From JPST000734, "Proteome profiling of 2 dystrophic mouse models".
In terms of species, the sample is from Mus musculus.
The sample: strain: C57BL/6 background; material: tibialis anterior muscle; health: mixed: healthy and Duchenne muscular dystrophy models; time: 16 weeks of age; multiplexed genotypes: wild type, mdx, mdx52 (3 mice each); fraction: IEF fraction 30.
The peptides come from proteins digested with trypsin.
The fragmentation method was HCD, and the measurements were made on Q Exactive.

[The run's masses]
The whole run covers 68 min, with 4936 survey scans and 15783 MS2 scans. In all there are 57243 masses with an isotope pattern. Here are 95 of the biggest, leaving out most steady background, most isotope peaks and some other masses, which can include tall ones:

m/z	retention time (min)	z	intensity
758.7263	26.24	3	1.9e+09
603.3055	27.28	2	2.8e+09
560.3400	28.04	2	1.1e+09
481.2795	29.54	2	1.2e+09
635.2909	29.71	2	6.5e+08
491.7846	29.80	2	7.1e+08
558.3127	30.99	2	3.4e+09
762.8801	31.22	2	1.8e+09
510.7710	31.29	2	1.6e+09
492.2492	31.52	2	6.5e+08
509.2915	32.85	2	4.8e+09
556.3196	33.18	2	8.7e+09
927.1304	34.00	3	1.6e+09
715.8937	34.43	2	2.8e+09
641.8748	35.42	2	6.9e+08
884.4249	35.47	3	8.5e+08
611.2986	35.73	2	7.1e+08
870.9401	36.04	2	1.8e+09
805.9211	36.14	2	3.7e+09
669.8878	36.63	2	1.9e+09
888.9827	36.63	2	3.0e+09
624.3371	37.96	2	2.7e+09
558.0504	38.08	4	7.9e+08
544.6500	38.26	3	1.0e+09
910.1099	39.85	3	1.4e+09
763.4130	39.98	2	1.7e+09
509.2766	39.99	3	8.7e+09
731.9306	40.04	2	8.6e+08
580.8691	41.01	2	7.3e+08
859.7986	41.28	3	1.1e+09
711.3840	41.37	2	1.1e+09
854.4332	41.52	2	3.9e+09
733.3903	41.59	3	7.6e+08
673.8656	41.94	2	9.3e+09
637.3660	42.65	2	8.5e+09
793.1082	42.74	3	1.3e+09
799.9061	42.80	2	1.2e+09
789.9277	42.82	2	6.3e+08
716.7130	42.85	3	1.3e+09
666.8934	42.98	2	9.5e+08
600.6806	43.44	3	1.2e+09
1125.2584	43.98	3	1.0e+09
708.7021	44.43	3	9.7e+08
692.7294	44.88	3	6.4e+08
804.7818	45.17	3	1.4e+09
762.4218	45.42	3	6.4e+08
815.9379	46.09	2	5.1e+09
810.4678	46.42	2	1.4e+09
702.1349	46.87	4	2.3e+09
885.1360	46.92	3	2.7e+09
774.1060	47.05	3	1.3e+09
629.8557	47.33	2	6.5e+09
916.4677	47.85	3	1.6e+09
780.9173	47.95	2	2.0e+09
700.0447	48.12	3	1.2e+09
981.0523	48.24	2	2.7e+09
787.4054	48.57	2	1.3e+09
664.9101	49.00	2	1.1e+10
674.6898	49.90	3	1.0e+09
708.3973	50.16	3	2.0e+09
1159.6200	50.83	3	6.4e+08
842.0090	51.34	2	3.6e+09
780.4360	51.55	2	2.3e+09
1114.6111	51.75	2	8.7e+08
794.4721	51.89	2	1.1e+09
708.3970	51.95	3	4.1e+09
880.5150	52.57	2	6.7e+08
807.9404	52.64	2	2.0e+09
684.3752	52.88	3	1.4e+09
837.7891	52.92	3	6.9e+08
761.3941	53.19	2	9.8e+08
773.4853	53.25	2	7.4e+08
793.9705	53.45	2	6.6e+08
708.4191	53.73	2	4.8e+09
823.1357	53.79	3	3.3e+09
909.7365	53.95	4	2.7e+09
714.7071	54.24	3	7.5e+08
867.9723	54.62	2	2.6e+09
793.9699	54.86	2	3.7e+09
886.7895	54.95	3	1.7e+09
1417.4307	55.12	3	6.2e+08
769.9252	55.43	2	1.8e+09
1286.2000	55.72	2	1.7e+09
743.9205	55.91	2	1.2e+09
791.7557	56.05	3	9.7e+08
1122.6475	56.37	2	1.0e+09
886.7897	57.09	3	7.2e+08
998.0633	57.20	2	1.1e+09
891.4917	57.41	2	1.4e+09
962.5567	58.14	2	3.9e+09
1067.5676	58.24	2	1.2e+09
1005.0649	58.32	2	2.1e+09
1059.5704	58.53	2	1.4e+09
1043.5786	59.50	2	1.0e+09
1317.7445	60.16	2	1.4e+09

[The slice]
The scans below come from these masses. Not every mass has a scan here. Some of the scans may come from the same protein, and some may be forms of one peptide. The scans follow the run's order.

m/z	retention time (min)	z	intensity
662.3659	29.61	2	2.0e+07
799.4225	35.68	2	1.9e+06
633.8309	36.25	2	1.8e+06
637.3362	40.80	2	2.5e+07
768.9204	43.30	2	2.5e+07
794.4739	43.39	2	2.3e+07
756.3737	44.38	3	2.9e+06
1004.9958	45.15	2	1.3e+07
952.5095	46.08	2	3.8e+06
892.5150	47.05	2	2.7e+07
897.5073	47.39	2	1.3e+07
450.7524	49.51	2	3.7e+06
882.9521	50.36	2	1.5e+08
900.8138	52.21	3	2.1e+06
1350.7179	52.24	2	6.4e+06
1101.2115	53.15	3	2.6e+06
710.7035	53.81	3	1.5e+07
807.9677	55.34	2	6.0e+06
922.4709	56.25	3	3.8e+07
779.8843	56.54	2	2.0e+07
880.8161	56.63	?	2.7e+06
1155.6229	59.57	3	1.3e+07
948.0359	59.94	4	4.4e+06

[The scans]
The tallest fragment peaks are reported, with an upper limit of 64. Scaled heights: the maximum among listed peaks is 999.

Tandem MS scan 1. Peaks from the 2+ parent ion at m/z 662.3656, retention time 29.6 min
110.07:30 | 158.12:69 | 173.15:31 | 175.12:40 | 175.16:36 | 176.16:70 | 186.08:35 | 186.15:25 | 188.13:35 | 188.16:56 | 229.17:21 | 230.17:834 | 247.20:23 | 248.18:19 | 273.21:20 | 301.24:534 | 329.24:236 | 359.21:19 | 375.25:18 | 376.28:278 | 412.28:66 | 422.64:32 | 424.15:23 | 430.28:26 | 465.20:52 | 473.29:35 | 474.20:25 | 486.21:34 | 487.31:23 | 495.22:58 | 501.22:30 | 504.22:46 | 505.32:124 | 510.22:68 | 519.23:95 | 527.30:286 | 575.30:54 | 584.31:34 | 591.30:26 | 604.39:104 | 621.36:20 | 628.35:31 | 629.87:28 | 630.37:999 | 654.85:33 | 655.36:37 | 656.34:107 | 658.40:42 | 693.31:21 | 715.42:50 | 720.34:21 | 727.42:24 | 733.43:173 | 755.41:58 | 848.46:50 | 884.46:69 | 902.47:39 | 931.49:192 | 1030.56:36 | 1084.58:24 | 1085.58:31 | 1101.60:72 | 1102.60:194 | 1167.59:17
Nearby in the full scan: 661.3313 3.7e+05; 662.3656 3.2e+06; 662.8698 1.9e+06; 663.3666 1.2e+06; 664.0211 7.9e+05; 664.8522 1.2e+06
Fragment assignments: 376.28 (y1 +K[+229.1629]), 505.32 (y2 +E), 604.39 (y3 +V), 733.43 (y4 +E), 848.46 (y5 +D), 329.24 (b1 +[+229.1629]-V), 591.30 (b3 +M[+15.9949]D), 720.34 (b4 +E), 487.31 (y2-H2O), 715.42 (y4-H2O), 931.49 (y6-CH4SO), 412.28 (b2-CH4SO), 527.30 (b3-CH4SO), 656.34 (b4-CH4SO), 755.41 (b5-CH4SO), 884.46 (b6-CH4SO), 301.24 (a1), 630.37 (precursor-CH4SO 2+), 230.17 (intact tag)
Peptide: [+229.1629]-VM[+15.9949]DEVEK[+229.1629], almost certain
From: Putative RNA-binding protein Luc7-like 2 (Luc7l2, Q7TNC4)

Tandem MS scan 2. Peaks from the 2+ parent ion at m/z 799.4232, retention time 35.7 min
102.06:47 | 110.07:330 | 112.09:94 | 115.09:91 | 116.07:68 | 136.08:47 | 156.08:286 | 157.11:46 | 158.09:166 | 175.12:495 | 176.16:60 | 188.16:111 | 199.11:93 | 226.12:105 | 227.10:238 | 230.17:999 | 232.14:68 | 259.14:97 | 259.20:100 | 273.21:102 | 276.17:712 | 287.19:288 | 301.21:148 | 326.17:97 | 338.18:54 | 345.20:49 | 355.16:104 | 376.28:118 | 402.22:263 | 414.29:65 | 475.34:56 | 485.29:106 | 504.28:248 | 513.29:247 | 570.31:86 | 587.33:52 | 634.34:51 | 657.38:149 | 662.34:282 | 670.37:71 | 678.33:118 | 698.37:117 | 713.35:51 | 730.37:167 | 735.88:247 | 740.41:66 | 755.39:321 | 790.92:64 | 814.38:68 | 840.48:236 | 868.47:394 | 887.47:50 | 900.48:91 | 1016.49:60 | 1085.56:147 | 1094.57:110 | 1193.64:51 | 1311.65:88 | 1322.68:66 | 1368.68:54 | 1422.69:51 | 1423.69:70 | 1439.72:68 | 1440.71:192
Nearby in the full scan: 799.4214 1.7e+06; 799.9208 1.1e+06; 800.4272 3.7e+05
Fragment assignments: 175.12 (y1 +R), 276.17 (y2 +T), 504.28 (y4 +VE), 730.37 (y6 +PE), 900.48 (y8 +GL), 1085.56 (y10 +GQ), 1311.65 (y12 +PE), 287.19 (b1 +[+229.1629]-G), 513.29 (b3 +PE), 570.31 (b4 +G), 698.37 (b5 +Q), 755.39 (b6 +G), 868.47 (b7 +L), 1094.57 (b9 +PE), 1193.64 (b10 +V), 1322.68 (b11 +E), 157.11 (y1-H2O), 158.09 (y1-NH3), 259.14 (y2-NH3), 713.35 (y6-NH3), 259.20 (a1), 485.29 (a3), 670.37 (a5), 840.48 (a7), 790.92 (precursor-NH3 2+), 199.11 (internal-PE-CO), 227.10 (internal-PE), 326.17 (internal-PEV), 102.06 (E immonium), 112.09 (R-NH3 immonium), 230.17 (intact tag)
Peptide: [+229.1629]-GPEGQGLPEVETR, almost certain
From: Coiled-coil domain-containing protein 93 (Ccdc93, Q7TQK5)

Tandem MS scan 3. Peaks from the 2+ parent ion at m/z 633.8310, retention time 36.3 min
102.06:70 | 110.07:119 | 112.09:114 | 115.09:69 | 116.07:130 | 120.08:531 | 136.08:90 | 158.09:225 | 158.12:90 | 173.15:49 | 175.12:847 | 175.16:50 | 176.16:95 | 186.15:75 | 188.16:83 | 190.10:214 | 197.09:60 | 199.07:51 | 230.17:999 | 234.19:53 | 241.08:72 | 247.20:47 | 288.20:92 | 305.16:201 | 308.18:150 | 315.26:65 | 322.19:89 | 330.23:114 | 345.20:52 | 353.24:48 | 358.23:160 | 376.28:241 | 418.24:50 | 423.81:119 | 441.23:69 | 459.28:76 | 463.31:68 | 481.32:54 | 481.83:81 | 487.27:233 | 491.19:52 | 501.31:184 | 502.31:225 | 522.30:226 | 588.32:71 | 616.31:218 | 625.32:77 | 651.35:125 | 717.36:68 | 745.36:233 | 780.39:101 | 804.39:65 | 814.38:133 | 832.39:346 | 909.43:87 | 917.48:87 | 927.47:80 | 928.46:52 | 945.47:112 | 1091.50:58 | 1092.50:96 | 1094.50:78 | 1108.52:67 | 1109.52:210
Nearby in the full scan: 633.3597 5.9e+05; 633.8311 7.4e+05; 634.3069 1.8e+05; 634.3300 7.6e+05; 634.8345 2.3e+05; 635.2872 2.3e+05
Fragment assignments: 175.12 (y1 +R), 322.19 (y2 +F), 522.30 (y4 +SL), 651.35 (y5 +E), 780.39 (y6 +E), 909.43 (y7 +E), 358.23 (b1 +[+229.1629]-Q), 487.27 (b2 +E), 616.31 (b3 +E), 745.36 (b4 +E), 832.39 (b5 +S), 945.47 (b6 +L), 158.09 (y1-NH3), 305.16 (y2-NH3), 418.24 (y3-NH3), 814.38 (b5-H2O), 927.47 (b6-H2O), 330.23 (a1), 459.28 (a2), 588.32 (a3), 804.39 (a5), 917.48 (a6), 625.32 (precursor-NH3 2+), 102.06 (E immonium), 112.09 (R-NH3 immonium), 120.08 (F immonium), 230.17 (intact tag)
Peptide: [+229.1629]-QEEESLFR, almost certain
From: Kinesin-like protein KIF16B (Kif16b, B1AVY7)

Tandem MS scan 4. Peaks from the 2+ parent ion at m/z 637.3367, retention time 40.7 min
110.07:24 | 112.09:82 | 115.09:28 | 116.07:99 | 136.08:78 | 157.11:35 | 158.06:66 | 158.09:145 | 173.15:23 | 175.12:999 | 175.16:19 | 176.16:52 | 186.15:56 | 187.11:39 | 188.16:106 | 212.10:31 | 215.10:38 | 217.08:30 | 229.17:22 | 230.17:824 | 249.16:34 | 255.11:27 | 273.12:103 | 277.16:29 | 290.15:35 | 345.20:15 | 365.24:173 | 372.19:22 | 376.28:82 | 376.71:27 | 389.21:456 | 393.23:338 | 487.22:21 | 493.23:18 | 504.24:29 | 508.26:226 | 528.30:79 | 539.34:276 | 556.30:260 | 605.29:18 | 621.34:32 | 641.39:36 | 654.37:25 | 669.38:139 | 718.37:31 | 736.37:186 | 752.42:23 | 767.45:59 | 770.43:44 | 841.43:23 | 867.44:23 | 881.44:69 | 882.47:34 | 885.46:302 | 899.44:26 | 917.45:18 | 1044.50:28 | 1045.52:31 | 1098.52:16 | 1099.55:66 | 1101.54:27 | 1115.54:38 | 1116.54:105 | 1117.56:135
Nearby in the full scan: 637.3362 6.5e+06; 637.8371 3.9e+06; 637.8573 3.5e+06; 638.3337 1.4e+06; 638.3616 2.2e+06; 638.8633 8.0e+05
Fragment assignments: 175.12 (y1 +R), 290.15 (y2 +D), 389.21 (y3 +V), 504.24 (y4 +D), 605.29 (y5 +T), 718.37 (y6 +L), 881.44 (y7 +Y), 393.23 (b1 +[+229.1629]-Y), 556.30 (b2 +Y), 669.38 (b3 +L), 770.43 (b4 +T), 885.46 (b5 +D), 1099.55 (b7 +VD), 157.11 (y1-H2O), 158.09 (y1-NH3), 273.12 (y2-NH3), 372.19 (y3-NH3), 487.22 (y4-NH3), 752.42 (b4-H2O), 867.44 (b5-H2O), 365.24 (a1), 528.30 (a2), 641.39 (a3), 187.11 (internal-DV-CO), 215.10 (internal-DV), 217.08 (internal-TD), 249.16 (internal-YL-CO), 277.16 (internal-YL), 493.23 (internal-YLTD), 112.09 (R-NH3 immonium), 136.08 (Y immonium), 230.17 (intact tag)
Peptide: [+229.1629]-YYLTDVDR, almost certain
From: Guanine nucleotide-binding protein subunit alpha-11 (Gna11, P21278)

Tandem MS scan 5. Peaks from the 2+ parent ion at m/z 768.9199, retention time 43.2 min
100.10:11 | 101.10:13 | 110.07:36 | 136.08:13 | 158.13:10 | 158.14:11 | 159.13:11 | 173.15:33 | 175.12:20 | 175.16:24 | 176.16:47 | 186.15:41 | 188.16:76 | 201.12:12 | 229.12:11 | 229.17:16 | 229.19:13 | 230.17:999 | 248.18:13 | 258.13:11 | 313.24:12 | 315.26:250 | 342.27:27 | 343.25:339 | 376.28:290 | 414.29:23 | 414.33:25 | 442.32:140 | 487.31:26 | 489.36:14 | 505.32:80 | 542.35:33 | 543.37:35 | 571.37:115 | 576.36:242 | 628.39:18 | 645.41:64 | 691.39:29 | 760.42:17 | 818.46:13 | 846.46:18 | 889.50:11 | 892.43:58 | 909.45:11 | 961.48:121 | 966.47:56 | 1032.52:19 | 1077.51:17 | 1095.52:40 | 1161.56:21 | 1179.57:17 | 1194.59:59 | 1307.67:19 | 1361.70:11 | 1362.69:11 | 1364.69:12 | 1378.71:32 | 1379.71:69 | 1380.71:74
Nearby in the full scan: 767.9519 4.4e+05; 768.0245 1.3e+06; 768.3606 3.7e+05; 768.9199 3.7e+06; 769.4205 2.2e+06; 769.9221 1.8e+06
Fragment assignments: 376.28 (y1 +K[+229.1629]), 505.32 (y2 +E), 576.36 (y3 +A), 691.39 (y4 +D), 909.45 (y5 +W[+31.9898]), 966.47 (y6 +G), 1095.52 (y7 +E), 1194.59 (y8 +V), 343.25 (b1 +[+229.1629]-I), 442.32 (b2 +V), 571.37 (b3 +E), 628.39 (b4 +G), 846.46 (b5 +W[+31.9898]), 961.48 (b6 +D), 1032.52 (b7 +A), 1161.56 (b8 +E), 487.31 (y2-H2O), 892.43 (y5-NH3), 1077.51 (y7-H2O), 315.26 (a1), 414.33 (a2), 543.37 (a3), 818.46 (a5), 201.12 (internal-VE-CO), 229.12 (internal-VE), 230.17 (intact tag)
Peptide: [+229.1629]-IVEGW[+31.9898]DAEK[+229.1629], highly likely
From: Prothrombin (F2, P19221)

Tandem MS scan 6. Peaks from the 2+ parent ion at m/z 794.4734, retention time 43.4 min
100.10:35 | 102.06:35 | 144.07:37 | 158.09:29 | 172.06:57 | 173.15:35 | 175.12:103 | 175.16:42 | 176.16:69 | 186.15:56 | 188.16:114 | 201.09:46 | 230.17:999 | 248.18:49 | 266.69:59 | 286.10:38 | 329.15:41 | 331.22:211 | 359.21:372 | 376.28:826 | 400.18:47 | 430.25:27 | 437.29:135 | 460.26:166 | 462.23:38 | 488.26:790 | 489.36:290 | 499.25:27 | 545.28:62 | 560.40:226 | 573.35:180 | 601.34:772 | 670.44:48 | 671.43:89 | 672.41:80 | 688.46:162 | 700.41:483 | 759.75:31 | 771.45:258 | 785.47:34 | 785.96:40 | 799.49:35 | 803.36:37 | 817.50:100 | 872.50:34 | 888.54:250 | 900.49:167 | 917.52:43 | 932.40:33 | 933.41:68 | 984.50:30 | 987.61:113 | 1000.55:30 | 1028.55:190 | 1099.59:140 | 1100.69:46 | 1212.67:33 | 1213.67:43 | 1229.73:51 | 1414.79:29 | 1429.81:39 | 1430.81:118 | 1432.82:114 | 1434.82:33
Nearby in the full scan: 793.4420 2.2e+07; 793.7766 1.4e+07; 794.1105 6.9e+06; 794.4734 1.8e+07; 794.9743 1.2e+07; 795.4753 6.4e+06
Fragment assignments: 376.28 (y1 +K[+229.1629]), 489.36 (y2 +L), 560.40 (y3 +A), 688.46 (y4 +Q), 817.50 (y5 +E), 888.54 (y6 +A), 987.61 (y7 +V), 1100.69 (y8 +L), 1229.73 (y9 +E), 359.21 (b1 +[+229.1629]-E), 488.26 (b2 +E), 601.34 (b3 +L), 700.41 (b4 +V), 771.45 (b5 +A), 900.49 (b6 +E), 1028.55 (b7 +Q), 1099.59 (b8 +A), 1212.67 (b9 +L), 670.44 (y4-H2O), 671.43 (y4-NH3), 799.49 (y5-H2O), 331.22 (a1), 460.26 (a2), 573.35 (a3), 672.41 (a4), 872.50 (a6), 1000.55 (a7), 785.47 (precursor-H2O 2+), 785.96 (precursor-NH3 2+), 201.09 (internal-AE), 329.15 (internal-AEQ), 400.18 (internal-AEQA), 102.06 (E immonium), 230.17 (intact tag), 1213.67 (b9 13C)
Peptide: [+229.1629]-EELVAEQALK[+229.1629], about even; else [+229.1629]-EELVAEQAIK[+229.1629], less likely
From: eIF5-mimic protein 1 (Bzw2, Q91VK1) (or a close relative)

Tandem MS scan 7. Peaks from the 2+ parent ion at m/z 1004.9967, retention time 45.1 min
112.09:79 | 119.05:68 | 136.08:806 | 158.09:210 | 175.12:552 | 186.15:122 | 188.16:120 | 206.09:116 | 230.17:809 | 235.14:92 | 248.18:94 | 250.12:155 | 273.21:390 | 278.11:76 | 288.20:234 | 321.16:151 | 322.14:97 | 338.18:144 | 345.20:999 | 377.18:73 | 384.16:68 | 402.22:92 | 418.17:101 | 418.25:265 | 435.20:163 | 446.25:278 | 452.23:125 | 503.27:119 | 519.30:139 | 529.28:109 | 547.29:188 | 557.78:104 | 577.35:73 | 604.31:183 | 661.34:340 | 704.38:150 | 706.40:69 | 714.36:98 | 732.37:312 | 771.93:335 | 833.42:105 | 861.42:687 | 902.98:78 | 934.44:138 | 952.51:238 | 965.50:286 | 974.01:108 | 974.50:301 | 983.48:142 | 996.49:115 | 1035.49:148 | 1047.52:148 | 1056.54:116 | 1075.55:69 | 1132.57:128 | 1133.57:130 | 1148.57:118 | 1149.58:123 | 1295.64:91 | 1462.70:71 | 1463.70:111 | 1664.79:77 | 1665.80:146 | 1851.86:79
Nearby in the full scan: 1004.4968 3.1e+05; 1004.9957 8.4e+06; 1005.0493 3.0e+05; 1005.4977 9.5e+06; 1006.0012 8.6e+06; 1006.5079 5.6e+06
Fragment assignments: 175.12 (y1 +R), 338.18 (y2 +Y), 452.23 (y3 +N), 714.36 (y5 +YV), 934.44 (y7 +GY), 1035.49 (y8 +T), 1148.57 (y9 +I), 1462.70 (y13), 1664.79 (y15 +TT), 345.20 (b1 +[+229.1629]-D), 446.25 (b2 +T), 547.29 (b3 +T), 604.31 (b4 +G), 661.34 (b5 +G), 732.37 (b6 +A), 861.42 (b7 +E), 974.50 (b8 +I), 1075.55 (b9 +T), 1132.57 (b10 +G), 1295.64 (b11 +Y), 158.09 (y1-NH3), 321.16 (y2-NH3), 435.20 (y3-NH3), 418.25 (a2), 519.30 (a3), 704.38 (a6), 833.42 (a7), 996.49 (precursor-NH3 2+), 250.12 (internal-NY-CO), 278.11 (internal-NY), 322.14 (internal-TGY), 377.18 (internal-YVN), 384.16 (internal-GYY), 112.09 (R-NH3 immonium), 136.08 (Y immonium), 230.17 (intact tag), 1133.57 (b10 13C), 1149.58 (y9 13C), 1463.70 (y13 13C), 1665.80 (y15 13C)
Peptide: [+229.1629]-DTTGGAEITGYYVNYR, almost certain
From: Myomesin-1 (Myom1, Q62234)

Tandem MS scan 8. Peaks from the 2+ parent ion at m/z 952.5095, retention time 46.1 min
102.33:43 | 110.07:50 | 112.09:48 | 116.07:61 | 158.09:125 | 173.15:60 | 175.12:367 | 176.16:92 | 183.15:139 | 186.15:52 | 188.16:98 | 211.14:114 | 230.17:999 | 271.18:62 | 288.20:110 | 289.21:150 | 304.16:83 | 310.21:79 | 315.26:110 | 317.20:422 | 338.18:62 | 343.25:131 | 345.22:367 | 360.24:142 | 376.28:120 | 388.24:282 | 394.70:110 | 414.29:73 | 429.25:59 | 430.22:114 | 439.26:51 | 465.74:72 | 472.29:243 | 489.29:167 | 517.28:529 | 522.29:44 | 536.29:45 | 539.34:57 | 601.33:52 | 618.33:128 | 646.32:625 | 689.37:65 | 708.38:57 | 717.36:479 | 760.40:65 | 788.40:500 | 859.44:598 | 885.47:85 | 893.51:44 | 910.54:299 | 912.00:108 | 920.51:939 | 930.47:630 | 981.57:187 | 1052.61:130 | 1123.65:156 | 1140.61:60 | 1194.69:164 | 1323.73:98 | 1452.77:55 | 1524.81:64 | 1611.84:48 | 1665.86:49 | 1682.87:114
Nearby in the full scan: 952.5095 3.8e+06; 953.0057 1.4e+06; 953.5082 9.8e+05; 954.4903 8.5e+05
Fragment assignments: 175.12 (y1 +R), 288.20 (y2 +L), 536.29 (y4 +TM[+15.9949]), 317.20 (b1 +[+229.1629]-S), 388.24 (b2 +A), 517.28 (b3 +E), 646.32 (b4 +E), 717.36 (b5 +A), 788.40 (b6 +A), 859.44 (b7 +A), 930.47 (b8 +A), 1140.61 (b10 +PL), 158.09 (y1-NH3), 271.18 (y2-NH3), 472.29 (y4-CH4SO), 601.33 (y5-CH4SO), 910.54 (y8-CH4SO), 981.57 (y9-CH4SO), 1052.61 (y10-CH4SO), 1123.65 (y11-CH4SO), 1194.69 (y12-CH4SO), 1323.73 (y13-CH4SO), 1452.77 (y14-CH4SO), 289.21 (a1), 360.24 (a2), 489.29 (a3), 618.33 (a4), 689.37 (a5), 760.40 (a6), 920.51 (precursor-CH4SO 2+), 183.15 (internal-PL-CO), 211.14 (internal-PL), 310.21 (internal-PLV), 439.26 (internal-PLVE), 112.09 (R-NH3 immonium), 230.17 (intact tag)
Peptide: [+229.1629]-SAEEAAAAPLVETM[+15.9949]LR, almost certain
From: Carnosine synthase 1 (Carns1, Q6ZPS2)

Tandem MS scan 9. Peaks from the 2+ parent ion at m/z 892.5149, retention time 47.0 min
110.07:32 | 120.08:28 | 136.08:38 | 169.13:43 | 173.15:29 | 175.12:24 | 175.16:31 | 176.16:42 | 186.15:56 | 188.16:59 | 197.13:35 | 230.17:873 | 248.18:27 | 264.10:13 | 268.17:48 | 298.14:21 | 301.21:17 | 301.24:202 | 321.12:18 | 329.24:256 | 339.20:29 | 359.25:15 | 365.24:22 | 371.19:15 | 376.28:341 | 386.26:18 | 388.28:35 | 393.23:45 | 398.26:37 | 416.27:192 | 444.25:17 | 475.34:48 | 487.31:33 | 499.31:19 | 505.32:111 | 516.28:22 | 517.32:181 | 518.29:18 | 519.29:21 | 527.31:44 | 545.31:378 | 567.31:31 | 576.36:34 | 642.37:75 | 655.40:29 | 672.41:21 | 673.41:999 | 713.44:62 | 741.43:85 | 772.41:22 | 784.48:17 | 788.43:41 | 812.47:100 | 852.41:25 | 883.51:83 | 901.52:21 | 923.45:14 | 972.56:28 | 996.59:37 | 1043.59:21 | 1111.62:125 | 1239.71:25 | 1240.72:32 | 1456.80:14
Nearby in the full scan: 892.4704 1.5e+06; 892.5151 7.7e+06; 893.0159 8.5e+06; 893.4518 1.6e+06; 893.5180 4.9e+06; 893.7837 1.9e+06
Fragment assignments: 376.28 (y1 +K[+229.1629]), 505.32 (y2 +E), 576.36 (y3 +A), 673.41 (y4 +P), 788.43 (y5 +D), 901.52 (y6 +L), 972.56 (y7 +A), 1043.59 (y8 +A), 1239.71 (y10 +PV), 329.24 (b1 +[+229.1629]-V), 416.27 (b2 +S), 545.31 (b3 +E), 642.37 (b4 +P), 741.43 (b5 +V), 812.47 (b6 +A), 883.51 (b7 +A), 996.59 (b8 +L), 1111.62 (b9 +D), 359.25 (y1-NH3), 487.31 (y2-H2O), 655.40 (y4-H2O), 398.26 (b2-H2O), 527.31 (b3-H2O), 301.24 (a1), 388.28 (a2), 517.32 (a3), 713.44 (a5), 784.48 (a6), 169.13 (internal-PV-CO), 197.13 (internal-PV), 268.17 (internal-PVA), 298.14 (internal-PAE), 339.20 (internal-PVAA), 371.19 (internal-AALD), 567.31 (internal-PVAALD), 230.17 (intact tag), 1240.72 (y10 13C)
Peptide: [+229.1629]-VSEPVAALDPAEK[+229.1629], almost certain
From: Myomesin-1 (Myom1, Q62234)

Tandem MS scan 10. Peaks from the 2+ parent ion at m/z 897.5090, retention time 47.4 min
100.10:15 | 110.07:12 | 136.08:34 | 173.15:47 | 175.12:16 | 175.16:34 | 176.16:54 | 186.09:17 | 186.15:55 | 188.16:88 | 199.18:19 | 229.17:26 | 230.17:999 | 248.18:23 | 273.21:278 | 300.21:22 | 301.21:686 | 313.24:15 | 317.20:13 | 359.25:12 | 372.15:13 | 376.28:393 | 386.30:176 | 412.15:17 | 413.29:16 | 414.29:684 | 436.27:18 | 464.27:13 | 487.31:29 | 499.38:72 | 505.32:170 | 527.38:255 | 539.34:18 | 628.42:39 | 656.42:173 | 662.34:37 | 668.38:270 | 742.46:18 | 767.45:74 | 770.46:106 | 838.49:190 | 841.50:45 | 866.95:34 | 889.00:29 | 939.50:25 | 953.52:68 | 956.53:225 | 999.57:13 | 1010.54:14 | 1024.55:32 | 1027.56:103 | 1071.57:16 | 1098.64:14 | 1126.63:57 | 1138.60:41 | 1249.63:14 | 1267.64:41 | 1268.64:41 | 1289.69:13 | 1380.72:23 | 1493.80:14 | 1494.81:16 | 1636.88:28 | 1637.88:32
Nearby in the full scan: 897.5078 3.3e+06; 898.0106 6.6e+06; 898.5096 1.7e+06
Fragment assignments: 376.28 (y1 +K[+229.1629]), 505.32 (y2 +E), 668.38 (y3 +Y), 767.45 (y4 +V), 838.49 (y5 +A), 953.52 (y6 +D), 1024.55 (y7 +A), 1138.60 (y8 +N), 1267.64 (y9 +E), 1380.72 (y10 +I), 1493.80 (y11 +L), 301.21 (b1 +[+229.1629]-A), 414.29 (b2 +L), 527.38 (b3 +I), 656.42 (b4 +E), 770.46 (b5 +N), 841.50 (b6 +A), 956.53 (b7 +D), 1027.56 (b8 +A), 1126.63 (b9 +V), 1289.69 (b10 +Y), 359.25 (y1-NH3), 487.31 (y2-H2O), 1249.63 (y9-H2O), 939.50 (b7-NH3), 1010.54 (b8-NH3), 273.21 (a1), 386.30 (a2), 499.38 (a3), 628.42 (a4), 742.46 (a5), 999.57 (a8), 1098.64 (a9), 889.00 (precursor-NH3 2+), 186.09 (internal-NA), 372.15 (internal-NADA), 136.08 (Y immonium), 230.17 (intact tag), 1268.64 (y9 13C), 1494.81 (y11 13C)
Peptide: [+229.1629]-ALIENADAVYEK[+229.1629], almost certain
From: Inactive phospholipase C-like protein 2 (Plcl2, Q8K394)

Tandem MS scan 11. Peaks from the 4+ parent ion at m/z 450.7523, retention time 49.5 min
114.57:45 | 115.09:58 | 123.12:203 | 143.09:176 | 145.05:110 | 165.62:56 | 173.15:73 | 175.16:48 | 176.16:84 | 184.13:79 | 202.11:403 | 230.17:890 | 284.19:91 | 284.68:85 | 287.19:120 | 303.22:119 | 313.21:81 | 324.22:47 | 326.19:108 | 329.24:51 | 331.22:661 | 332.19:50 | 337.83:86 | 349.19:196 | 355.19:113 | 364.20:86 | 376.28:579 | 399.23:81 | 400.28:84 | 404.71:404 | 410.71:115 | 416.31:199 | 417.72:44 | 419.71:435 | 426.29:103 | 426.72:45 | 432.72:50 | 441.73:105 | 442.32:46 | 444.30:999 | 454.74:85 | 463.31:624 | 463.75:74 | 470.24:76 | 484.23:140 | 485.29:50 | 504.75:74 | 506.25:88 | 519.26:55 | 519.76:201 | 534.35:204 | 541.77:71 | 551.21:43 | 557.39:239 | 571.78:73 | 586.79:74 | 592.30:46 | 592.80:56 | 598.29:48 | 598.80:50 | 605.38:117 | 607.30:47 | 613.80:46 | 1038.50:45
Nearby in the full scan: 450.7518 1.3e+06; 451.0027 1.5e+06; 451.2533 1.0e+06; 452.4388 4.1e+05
Fragment assignments: 376.28 (y1 +K[+229.1629]), 463.31 (y2 +S), 534.35 (y3 +A), 605.38 (y4 +A), 586.79 (y9 2+), 331.22 (b1 +[+229.1629]-T), 444.30 (b2 +L), 557.39 (b3 +L), 470.24 (y7-NH3 2+), 426.29 (b2-H2O), 303.22 (a1), 416.31 (a2), 230.17 (intact tag)
Peptide: [+229.1629]-TLLASEEAIAASK[+229.1629] and a calcium ion in place of two protons (+37.947 Da), position not fixed by the fragments, highly likely
From: Myomesin-1 (Myom1, Q62234)

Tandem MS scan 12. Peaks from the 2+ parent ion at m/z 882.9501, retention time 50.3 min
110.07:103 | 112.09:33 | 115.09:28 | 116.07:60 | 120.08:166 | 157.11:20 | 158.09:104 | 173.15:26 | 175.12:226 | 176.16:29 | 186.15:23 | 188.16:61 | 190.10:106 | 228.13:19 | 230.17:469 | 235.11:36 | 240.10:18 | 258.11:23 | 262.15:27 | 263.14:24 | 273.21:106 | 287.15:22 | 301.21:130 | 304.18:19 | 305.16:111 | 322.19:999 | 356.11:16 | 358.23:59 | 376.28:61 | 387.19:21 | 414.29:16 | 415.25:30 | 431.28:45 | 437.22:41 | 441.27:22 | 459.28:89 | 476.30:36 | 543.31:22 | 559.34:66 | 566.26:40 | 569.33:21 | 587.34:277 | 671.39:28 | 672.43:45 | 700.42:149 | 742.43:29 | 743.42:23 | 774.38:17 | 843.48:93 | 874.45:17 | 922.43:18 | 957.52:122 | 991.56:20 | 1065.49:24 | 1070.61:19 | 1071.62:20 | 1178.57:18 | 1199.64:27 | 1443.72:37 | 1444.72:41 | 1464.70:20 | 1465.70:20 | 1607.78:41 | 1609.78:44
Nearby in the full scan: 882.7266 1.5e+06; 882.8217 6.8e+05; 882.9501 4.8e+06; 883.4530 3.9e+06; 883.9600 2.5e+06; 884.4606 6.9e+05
Fragment assignments: 175.12 (y1 +R), 322.19 (y2 +F), 437.22 (y3 +D), 566.26 (y4 +E), 922.43 (y7 +NIE), 1065.49 (y8 +E[+14.0157]), 1178.57 (y9 +I), 1464.70 (y12 +GTQ), 301.21 (b1 +[+229.1629]-A), 358.23 (b2 +G), 459.28 (b3 +T), 587.34 (b4 +Q), 700.42 (b5 +I), 843.48 (b6 +E[+14.0157]), 957.52 (b7 +N), 1070.61 (b8 +I), 1199.64 (b9 +E), 1443.72 (b11 +ED), 157.11 (y1-H2O), 158.09 (y1-NH3), 304.18 (y2-H2O), 305.16 (y2-NH3), 441.27 (b3-H2O), 569.33 (b4-H2O), 273.21 (a1), 431.28 (a3), 559.34 (a4), 672.43 (a5), 874.45 (precursor-NH3 2+), 228.13 (internal-NI), 240.10 (internal-E[+14.0157]N-H2O), 258.11 (internal-E[+14.0157]N), 112.09 (R-NH3 immonium), 120.08 (F immonium), 230.17 (intact tag), 1071.62 (b8 13C), 1444.72 (b11 13C), 1465.70 (y12 13C)
Peptide: [+229.1629]-AGTQIE[+14.0157]NIEEDFR, highly likely
From: Alpha-actinin-3 (Actn3, O88990) (or a close relative)

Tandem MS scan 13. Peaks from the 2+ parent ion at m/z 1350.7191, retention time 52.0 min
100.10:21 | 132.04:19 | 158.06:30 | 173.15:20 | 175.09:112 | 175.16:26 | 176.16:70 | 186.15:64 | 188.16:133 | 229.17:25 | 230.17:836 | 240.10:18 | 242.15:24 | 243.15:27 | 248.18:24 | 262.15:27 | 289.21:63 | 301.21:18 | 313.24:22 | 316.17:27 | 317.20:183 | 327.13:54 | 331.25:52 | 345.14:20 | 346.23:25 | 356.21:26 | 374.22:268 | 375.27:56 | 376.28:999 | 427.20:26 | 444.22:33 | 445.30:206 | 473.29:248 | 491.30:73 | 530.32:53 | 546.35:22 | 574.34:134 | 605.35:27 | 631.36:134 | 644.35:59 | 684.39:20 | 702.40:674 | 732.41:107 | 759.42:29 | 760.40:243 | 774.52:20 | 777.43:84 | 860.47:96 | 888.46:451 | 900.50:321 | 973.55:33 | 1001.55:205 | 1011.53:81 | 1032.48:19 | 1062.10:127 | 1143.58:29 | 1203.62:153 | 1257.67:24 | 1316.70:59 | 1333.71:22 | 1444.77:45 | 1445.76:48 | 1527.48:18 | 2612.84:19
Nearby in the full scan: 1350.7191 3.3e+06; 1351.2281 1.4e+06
Fragment assignments: 376.28 (y1 +K[+229.1629]), 491.30 (y2 +D), 605.35 (y3 +N), 702.40 (y4 +P), 900.50 (y6 +PT), 1143.58 (y8 +NE), 317.20 (b1 +[+229.1629]-S), 374.22 (b2 +G), 473.29 (b3 +V), 574.34 (b4 +T), 631.36 (b5 +G), 760.40 (b6 +E), 888.46 (b7 +Q), 1001.55 (b8 +I), 1203.62 (b9 +W[+15.9949]), 1316.70 (b10 +L), 1444.77 (b11 +Q), 684.39 (y4-H2O), 1011.53 (y7-H2O), 356.21 (b2-H2O), 289.21 (a1), 346.23 (a2), 445.30 (a3), 546.35 (a4), 732.41 (a6), 860.47 (a7), 973.55 (a8), 242.15 (internal-QI), 316.17 (internal-IW[+15.9949]), 327.13 (internal-PND), 444.22 (internal-QIW[+15.9949]), 230.17 (intact tag), 1445.76 (b11 13C)
Peptide: [+229.1629]-SGVTGEQIW[+15.9949]LQINEPTPNDK[+229.1629], highly likely
From: Myomesin-1 (Myom1, Q62234)

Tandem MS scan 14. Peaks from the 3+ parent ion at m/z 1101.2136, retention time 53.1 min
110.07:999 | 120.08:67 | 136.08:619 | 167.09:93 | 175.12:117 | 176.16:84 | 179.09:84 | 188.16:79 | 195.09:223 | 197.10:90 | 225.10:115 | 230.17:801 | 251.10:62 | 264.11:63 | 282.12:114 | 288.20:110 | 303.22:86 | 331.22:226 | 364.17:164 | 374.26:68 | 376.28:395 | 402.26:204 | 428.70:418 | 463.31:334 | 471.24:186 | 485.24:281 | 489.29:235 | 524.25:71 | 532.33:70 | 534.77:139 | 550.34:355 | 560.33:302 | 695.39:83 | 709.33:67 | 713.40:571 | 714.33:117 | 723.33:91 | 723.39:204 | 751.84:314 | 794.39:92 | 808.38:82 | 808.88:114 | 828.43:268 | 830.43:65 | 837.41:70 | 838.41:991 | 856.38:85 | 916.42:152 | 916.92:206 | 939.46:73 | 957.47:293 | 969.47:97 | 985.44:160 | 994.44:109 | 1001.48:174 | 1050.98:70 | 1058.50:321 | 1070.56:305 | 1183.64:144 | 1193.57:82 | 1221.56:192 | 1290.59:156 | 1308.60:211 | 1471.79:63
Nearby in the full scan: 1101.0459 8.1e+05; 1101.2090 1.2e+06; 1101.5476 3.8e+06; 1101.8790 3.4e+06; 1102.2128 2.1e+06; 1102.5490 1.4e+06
Fragment assignments: 376.28 (y1 +K[+229.1629]), 463.31 (y2 +S), 550.34 (y3 +S), 713.40 (y4 +Y), 828.43 (y5 +D), 957.47 (y6 +E), 1070.56 (y7 +L), 1183.64 (y8 +L), 331.22 (b1 +[+229.1629]-T), 402.26 (b2 +A), 489.29 (b3 +S), 560.33 (b4 +A), 723.39 (b5 +Y), 838.41 (b6 +D), 1001.48 (b7 +Y), 1058.50 (b8 +G), 1221.56 (b9 +Y), 1308.60 (b10 +S), 723.33 (b11 2+ +H), 751.84 (b12 2+ +G), 808.38 (b13 2+ +L), 916.42 (b15 2+ +TD), 532.33 (y3-H2O), 695.39 (y4-H2O), 939.46 (y6-H2O), 1290.59 (b10-H2O), 714.33 (b11-H2O 2+), 994.44 (b17-H2O 2+), 1050.98 (b18-H2O 2+), 303.22 (a1), 374.26 (a2), 1193.57 (a9), 167.09 (internal-HG-CO), 195.09 (internal-HG), 197.10 (internal-SH-CO), 225.10 (internal-SH), 251.10 (internal-YS), 264.11 (internal-SHG-H2O), 282.12 (internal-SHG), 110.07 (H immonium), 136.08 (Y immonium), 230.17 (intact tag), 808.88 (b13 2+ 13C), 916.92 (b15 2+ 13C)
Peptide: [+229.1629]-TASAYDYGYSHGLTDSSLLLEDYSSK[+229.1629], almost certain
From: Myomesin-1 (Myom1, Q62234)

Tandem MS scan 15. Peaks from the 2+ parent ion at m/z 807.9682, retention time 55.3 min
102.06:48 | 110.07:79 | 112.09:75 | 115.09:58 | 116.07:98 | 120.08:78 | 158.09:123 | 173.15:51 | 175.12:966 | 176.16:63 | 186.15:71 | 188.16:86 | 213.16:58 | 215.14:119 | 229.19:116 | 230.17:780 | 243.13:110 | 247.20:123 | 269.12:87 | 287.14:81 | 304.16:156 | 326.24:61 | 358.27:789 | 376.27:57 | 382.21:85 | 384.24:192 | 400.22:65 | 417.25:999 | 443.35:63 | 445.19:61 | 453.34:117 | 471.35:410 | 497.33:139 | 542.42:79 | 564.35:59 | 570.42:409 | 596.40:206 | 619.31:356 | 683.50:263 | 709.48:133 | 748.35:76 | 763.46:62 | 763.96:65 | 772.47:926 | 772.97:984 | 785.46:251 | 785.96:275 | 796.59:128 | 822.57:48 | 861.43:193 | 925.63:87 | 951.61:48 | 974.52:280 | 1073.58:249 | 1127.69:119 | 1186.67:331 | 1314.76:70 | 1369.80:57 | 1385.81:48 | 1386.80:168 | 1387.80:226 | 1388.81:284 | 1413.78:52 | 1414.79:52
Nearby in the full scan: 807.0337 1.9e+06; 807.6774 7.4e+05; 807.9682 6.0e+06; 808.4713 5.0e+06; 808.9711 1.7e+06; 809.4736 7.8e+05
Fragment assignments: none
Peptide: unknown

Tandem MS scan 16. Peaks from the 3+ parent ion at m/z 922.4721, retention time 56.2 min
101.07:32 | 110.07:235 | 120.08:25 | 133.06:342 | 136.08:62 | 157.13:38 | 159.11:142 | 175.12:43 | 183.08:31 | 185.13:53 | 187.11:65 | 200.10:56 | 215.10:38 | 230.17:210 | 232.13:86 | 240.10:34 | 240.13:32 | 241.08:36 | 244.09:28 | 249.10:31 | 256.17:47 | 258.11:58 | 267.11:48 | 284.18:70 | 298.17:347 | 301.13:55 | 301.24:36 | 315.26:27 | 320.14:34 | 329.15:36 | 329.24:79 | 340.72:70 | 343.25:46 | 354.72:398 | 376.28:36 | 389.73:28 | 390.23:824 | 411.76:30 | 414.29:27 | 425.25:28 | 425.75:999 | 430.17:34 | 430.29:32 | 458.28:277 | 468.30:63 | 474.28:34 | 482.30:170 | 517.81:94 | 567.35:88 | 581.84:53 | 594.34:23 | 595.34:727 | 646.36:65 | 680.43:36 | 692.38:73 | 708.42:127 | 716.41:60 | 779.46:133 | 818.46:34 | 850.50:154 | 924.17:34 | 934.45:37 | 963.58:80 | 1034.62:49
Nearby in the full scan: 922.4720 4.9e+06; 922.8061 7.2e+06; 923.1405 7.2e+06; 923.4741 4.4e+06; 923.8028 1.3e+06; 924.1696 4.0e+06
Fragment assignments: 133.06 (y1 +N), 232.13 (y2 +V), 329.24 (b1 +[+229.1629]-V), 458.28 (b2 +E), 595.34 (b3 +H), 298.17 (b3 2+), 708.42 (b4 +I), 354.72 (b4 2+), 779.46 (b5 +A), 390.23 (b5 2+), 850.50 (b6 +A), 425.75 (b6 2+), 963.58 (b7 +L), 482.30 (b7 2+), 1034.62 (b8 +A), 517.81 (b8 2+), 581.84 (b9 2+ +Q), 646.36 (b10 2+ +E), 215.10 (y2-NH3), 301.24 (a1), 430.29 (a2), 567.35 (a3), 680.43 (a4), 157.13 (internal-IA-CO), 159.11 (internal-SV-CO), 185.13 (internal-IA), 187.11 (internal-SV), 200.10 (internal-AQ), 240.10 (internal-QE-H2O), 244.09 (internal-NE), 249.10 (internal-EH-H2O), 256.17 (internal-IAA), 258.11 (internal-QE), 267.11 (internal-EH), 301.13 (internal-YH), 329.15 (internal-AQE), 430.17 (internal-YHE), 101.07 (Q immonium), 110.07 (H immonium), 136.08 (Y immonium), 230.17 (intact tag)
Peptide: [+229.1629]-VEHIAALAQELNELDYHEAASVN, almost certain
From: Alpha-actinin-3 (Actn3, O88990)

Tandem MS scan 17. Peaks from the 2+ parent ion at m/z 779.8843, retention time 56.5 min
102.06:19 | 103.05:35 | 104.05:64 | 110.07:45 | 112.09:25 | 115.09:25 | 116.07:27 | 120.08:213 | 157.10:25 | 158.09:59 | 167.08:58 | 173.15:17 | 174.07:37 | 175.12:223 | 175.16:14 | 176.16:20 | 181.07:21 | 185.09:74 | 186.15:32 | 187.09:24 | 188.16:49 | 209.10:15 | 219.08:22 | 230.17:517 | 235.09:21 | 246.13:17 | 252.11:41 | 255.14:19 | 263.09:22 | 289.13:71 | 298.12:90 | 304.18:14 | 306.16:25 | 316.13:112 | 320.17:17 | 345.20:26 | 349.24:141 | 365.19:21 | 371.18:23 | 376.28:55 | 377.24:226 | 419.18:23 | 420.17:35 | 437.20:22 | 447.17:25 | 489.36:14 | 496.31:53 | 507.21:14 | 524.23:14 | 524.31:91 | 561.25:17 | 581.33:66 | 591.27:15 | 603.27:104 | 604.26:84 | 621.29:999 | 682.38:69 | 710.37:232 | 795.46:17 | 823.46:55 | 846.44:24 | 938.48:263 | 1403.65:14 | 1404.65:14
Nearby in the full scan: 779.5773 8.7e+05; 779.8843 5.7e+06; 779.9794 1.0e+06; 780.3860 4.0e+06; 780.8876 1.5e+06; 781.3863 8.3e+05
Fragment assignments: 175.12 (y1 +R), 306.16 (y2 +M), 437.20 (y3 +M), 524.23 (y4 +S), 621.29 (y5 +P), 377.24 (b1 +[+229.1629]-F), 524.31 (b2 +F), 581.33 (b3 +G), 710.37 (b4 +E), 823.46 (b5 +I), 938.48 (b6 +D), 158.09 (y1-NH3), 289.13 (y2-NH3), 420.17 (y3-NH3), 507.21 (y4-NH3), 603.27 (y5-H2O), 604.26 (y5-NH3), 349.24 (a1), 496.31 (a2), 682.38 (a4), 795.46 (a5), 157.10 (internal-PS-CO), 167.08 (internal-PS-H2O), 185.09 (internal-PS), 219.08 (internal-SM), 235.09 (internal-MM-CO), 263.09 (internal-MM), 298.12 (internal-PSM-H2O), 316.13 (internal-PSM), 447.17 (internal-PSMM), 102.06 (E immonium), 104.05 (M immonium), 112.09 (R-NH3 immonium), 120.08 (F immonium), 230.17 (intact tag)
Peptide: [+229.1629]-FFGEIDPSMMR, almost certain
From: Voltage-dependent calcium channel subunit alpha-2/delta-1 (Cacna2d1, O08532)

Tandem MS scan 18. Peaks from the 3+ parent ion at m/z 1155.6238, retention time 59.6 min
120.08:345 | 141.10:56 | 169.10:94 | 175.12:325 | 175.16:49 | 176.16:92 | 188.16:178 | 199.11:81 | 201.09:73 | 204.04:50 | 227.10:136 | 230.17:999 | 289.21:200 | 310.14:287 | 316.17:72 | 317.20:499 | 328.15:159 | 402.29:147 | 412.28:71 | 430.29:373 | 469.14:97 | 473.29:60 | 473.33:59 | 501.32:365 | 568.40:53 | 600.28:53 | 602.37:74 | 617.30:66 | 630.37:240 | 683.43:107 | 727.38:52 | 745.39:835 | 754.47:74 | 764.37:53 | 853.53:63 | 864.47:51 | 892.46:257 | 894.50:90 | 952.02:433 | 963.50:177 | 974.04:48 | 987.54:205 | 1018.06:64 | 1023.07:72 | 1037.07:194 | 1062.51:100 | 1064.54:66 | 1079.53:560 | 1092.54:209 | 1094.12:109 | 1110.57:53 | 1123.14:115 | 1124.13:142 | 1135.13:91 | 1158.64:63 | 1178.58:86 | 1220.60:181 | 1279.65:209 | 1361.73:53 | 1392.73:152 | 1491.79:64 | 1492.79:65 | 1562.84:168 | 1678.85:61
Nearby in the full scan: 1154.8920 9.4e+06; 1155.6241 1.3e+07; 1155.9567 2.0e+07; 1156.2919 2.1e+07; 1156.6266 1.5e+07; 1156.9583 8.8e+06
Fragment assignments: 175.12 (y1 +R), 617.30 (y5), 764.37 (y6 +F), 1079.53 (y9 +PAF), 1279.65 (y11 +TV), 1392.73 (y12 +I), 1491.79 (y13 +V), 1562.84 (y14 +A), 1018.06 (y16 2+ +K[+229.1629]D), 1123.14 (y18 2+ +PI), 317.20 (b1 +[+229.1629]-S), 430.29 (b2 +L), 501.32 (b3 +A), 630.37 (b4 +E), 745.39 (b5 +D), 892.46 (b6 +F), 963.50 (b7 +A), 1092.54 (b8 +E), 1220.60 (b9 +Q), 894.50 (b12 2+ +PIK[+229.1629]), 952.02 (b13 2+ +D), 987.54 (b14 2+ +A), 1037.07 (b15 2+ +V), 600.28 (y5-NH3), 1062.51 (y9-NH3), 412.28 (b2-H2O), 727.38 (b5-H2O), 1135.13 (b17-H2O 2+), 289.21 (a1), 402.29 (a2), 473.33 (a3), 602.37 (a4), 864.47 (a6), 1064.54 (a8), 141.10 (internal-PA-CO), 169.10 (internal-PA), 201.09 (internal-AE), 316.17 (internal-PAF), 473.29 (internal-K[+229.1629]D), 568.40 (internal-PIK[+229.1629]), 683.43 (internal-PIK[+229.1629]D), 754.47 (internal-PIK[+229.1629]DA), 853.53 (internal-PIK[+229.1629]DAV), 120.08 (F immonium), 230.17 (intact tag), 1492.79 (y13 13C)
Peptide: [+229.1629]-SLAEDFAEQPIK[+229.1629]DAVITVPAFFNQAER, almost certain
From: Hypoxia up-regulated protein 1 (Hyou1, Q9JKR6)

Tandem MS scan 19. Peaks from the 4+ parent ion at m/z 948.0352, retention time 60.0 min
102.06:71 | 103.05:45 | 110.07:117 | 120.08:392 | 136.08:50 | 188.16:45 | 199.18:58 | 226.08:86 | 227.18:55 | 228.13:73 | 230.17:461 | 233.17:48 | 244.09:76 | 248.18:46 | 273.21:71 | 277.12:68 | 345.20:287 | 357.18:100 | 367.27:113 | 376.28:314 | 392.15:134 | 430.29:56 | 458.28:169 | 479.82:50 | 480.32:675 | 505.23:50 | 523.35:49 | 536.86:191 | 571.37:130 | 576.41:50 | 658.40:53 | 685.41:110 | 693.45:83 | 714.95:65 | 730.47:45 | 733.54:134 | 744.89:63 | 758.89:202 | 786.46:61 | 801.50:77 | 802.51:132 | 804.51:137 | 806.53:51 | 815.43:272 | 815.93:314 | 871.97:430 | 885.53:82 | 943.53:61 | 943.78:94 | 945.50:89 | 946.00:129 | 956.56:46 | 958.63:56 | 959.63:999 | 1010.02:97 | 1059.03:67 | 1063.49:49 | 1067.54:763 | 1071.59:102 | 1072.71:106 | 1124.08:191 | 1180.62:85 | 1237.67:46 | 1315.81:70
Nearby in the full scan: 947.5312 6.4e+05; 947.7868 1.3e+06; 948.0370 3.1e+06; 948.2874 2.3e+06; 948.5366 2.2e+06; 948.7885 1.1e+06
Fragment assignments: 376.28 (y1 +K[+229.1629]), 733.54 (y2 +K[+229.1629]), 367.27 (y2 2+), 959.63 (y4 +PE), 480.32 (y4 2+), 1072.71 (y5 +I), 536.86 (y5 2+), 1315.81 (y7 +NE), 658.40 (y7 2+), 714.95 (y8 2+ +L), 345.20 (b1 +[+229.1629]-D), 458.28 (b2 +I), 571.37 (b3 +L), 685.41 (b4 +N), 786.46 (b5 +T), 885.53 (b6 +V), 956.56 (b7 +A), 1071.59 (b8 +D), 758.89 (b11 2+ +RC[+57.0215]E), 815.43 (b12 2+ +I), 871.97 (b13 2+ +L), 945.50 (b14 2+ +F), 1010.02 (b15 2+ +E), 1067.54 (b16 2+ +D), 1124.08 (b17 2+ +L), 1180.62 (b18 2+ +L), 1059.03 (b16-NH3 2+), 430.29 (a2), 943.53 (precursor-NH3 4+), 199.18 (internal-IL-CO), 226.08 (internal-NE-H2O), 227.18 (internal-IL), 228.13 (internal-LN), 244.09 (internal-NE), 277.12 (internal-FE), 357.18 (internal-LNE), 392.15 (internal-FED), 505.23 (internal-LFED), 102.06 (E immonium), 120.08 (F immonium), 230.17 (intact tag), 815.93 (b12 2+ 13C), 943.78 (precursor-NH3 4+ 13C), 946.00 (b14 2+ 13C)
Peptide: [+229.1629]-DILNTVADRC[+57.0215]EILFEDLLLNEIPEK[+229.1629]K[+229.1629] via the M+1 peak, almost certain
From: Protein odr-4 homolog (Odr4, Q4PJX1)

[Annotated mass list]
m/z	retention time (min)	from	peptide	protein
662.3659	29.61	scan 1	[+229.1629]-VM[+15.9949]DEVEK[+229.1629]	Luc7l2
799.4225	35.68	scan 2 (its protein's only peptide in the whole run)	[+229.1629]-GPEGQGLPEVETR	Ccdc93 (rests on one peptide)
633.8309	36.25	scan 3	[+229.1629]-QEEESLFR	Kif16b
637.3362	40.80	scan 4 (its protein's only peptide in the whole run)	[+229.1629]-YYLTDVDR	Gna11 (rests on one peptide)
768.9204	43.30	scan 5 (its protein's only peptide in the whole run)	[+229.1629]-IVEGW[+31.9898]DAEK[+229.1629]	F2 (rests on one peptide)
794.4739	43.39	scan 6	[+229.1629]-EELVAEQALK[+229.1629] (I or L uncertain)	Bzw2 (or a close relative)
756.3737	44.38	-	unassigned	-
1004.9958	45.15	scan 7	[+229.1629]-DTTGGAEITGYYVNYR	Myom1
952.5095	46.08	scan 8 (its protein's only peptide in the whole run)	[+229.1629]-SAEEAAAAPLVETM[+15.9949]LR	Carns1 (rests on one peptide)
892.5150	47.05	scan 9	[+229.1629]-VSEPVAALDPAEK[+229.1629]	Myom1
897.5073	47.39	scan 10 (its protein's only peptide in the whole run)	[+229.1629]-ALIENADAVYEK[+229.1629]	Plcl2 (rests on one peptide)
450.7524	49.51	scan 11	[+229.1629]-TLLASEEAIAASK[+229.1629] and a calcium ion in place of two protons (+37.947 Da), position not fixed by the fragments	Myom1
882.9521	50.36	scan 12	[+229.1629]-AGTQIE[+14.0157]NIEEDFR	Actn3 (or a close relative)
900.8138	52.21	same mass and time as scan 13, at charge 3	[+229.1629]-SGVTGEQIW[+15.9949]LQINEPTPNDK[+229.1629]	Myom1
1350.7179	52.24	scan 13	[+229.1629]-SGVTGEQIW[+15.9949]LQINEPTPNDK[+229.1629]	Myom1
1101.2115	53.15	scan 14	[+229.1629]-TASAYDYGYSHGLTDSSLLLEDYSSK[+229.1629]	Myom1
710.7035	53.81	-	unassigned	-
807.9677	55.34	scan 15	unassigned	-
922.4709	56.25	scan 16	[+229.1629]-VEHIAALAQELNELDYHEAASVN	Actn3
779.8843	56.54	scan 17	[+229.1629]-FFGEIDPSMMR	Cacna2d1
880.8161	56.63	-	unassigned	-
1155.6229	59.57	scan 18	[+229.1629]-SLAEDFAEQPIK[+229.1629]DAVITVPAFFNQAER	Hyou1
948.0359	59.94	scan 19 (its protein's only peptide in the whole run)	[+229.1629]-DILNTVADRC[+57.0215]EILFEDLLLNEIPEK[+229.1629]K[+229.1629] via the M+1 peak	Odr4 (rests on one peptide)

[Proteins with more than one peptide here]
- Scans 7, 9, 11, 13 and 14: 5 peptides of Myomesin-1 (Myom1, Q62234). These scans cover residues 97-122, 181-193, 578-590, 940-955 and 1489-1508 of its 1667 residues.
- Scans 12 and 16: 2 peptides of Alpha-actinin-3 (Actn3, O88990). These scans cover residues 61-73 and 464-486 of its 900 residues. 1 of the peptides could also come from a close relative.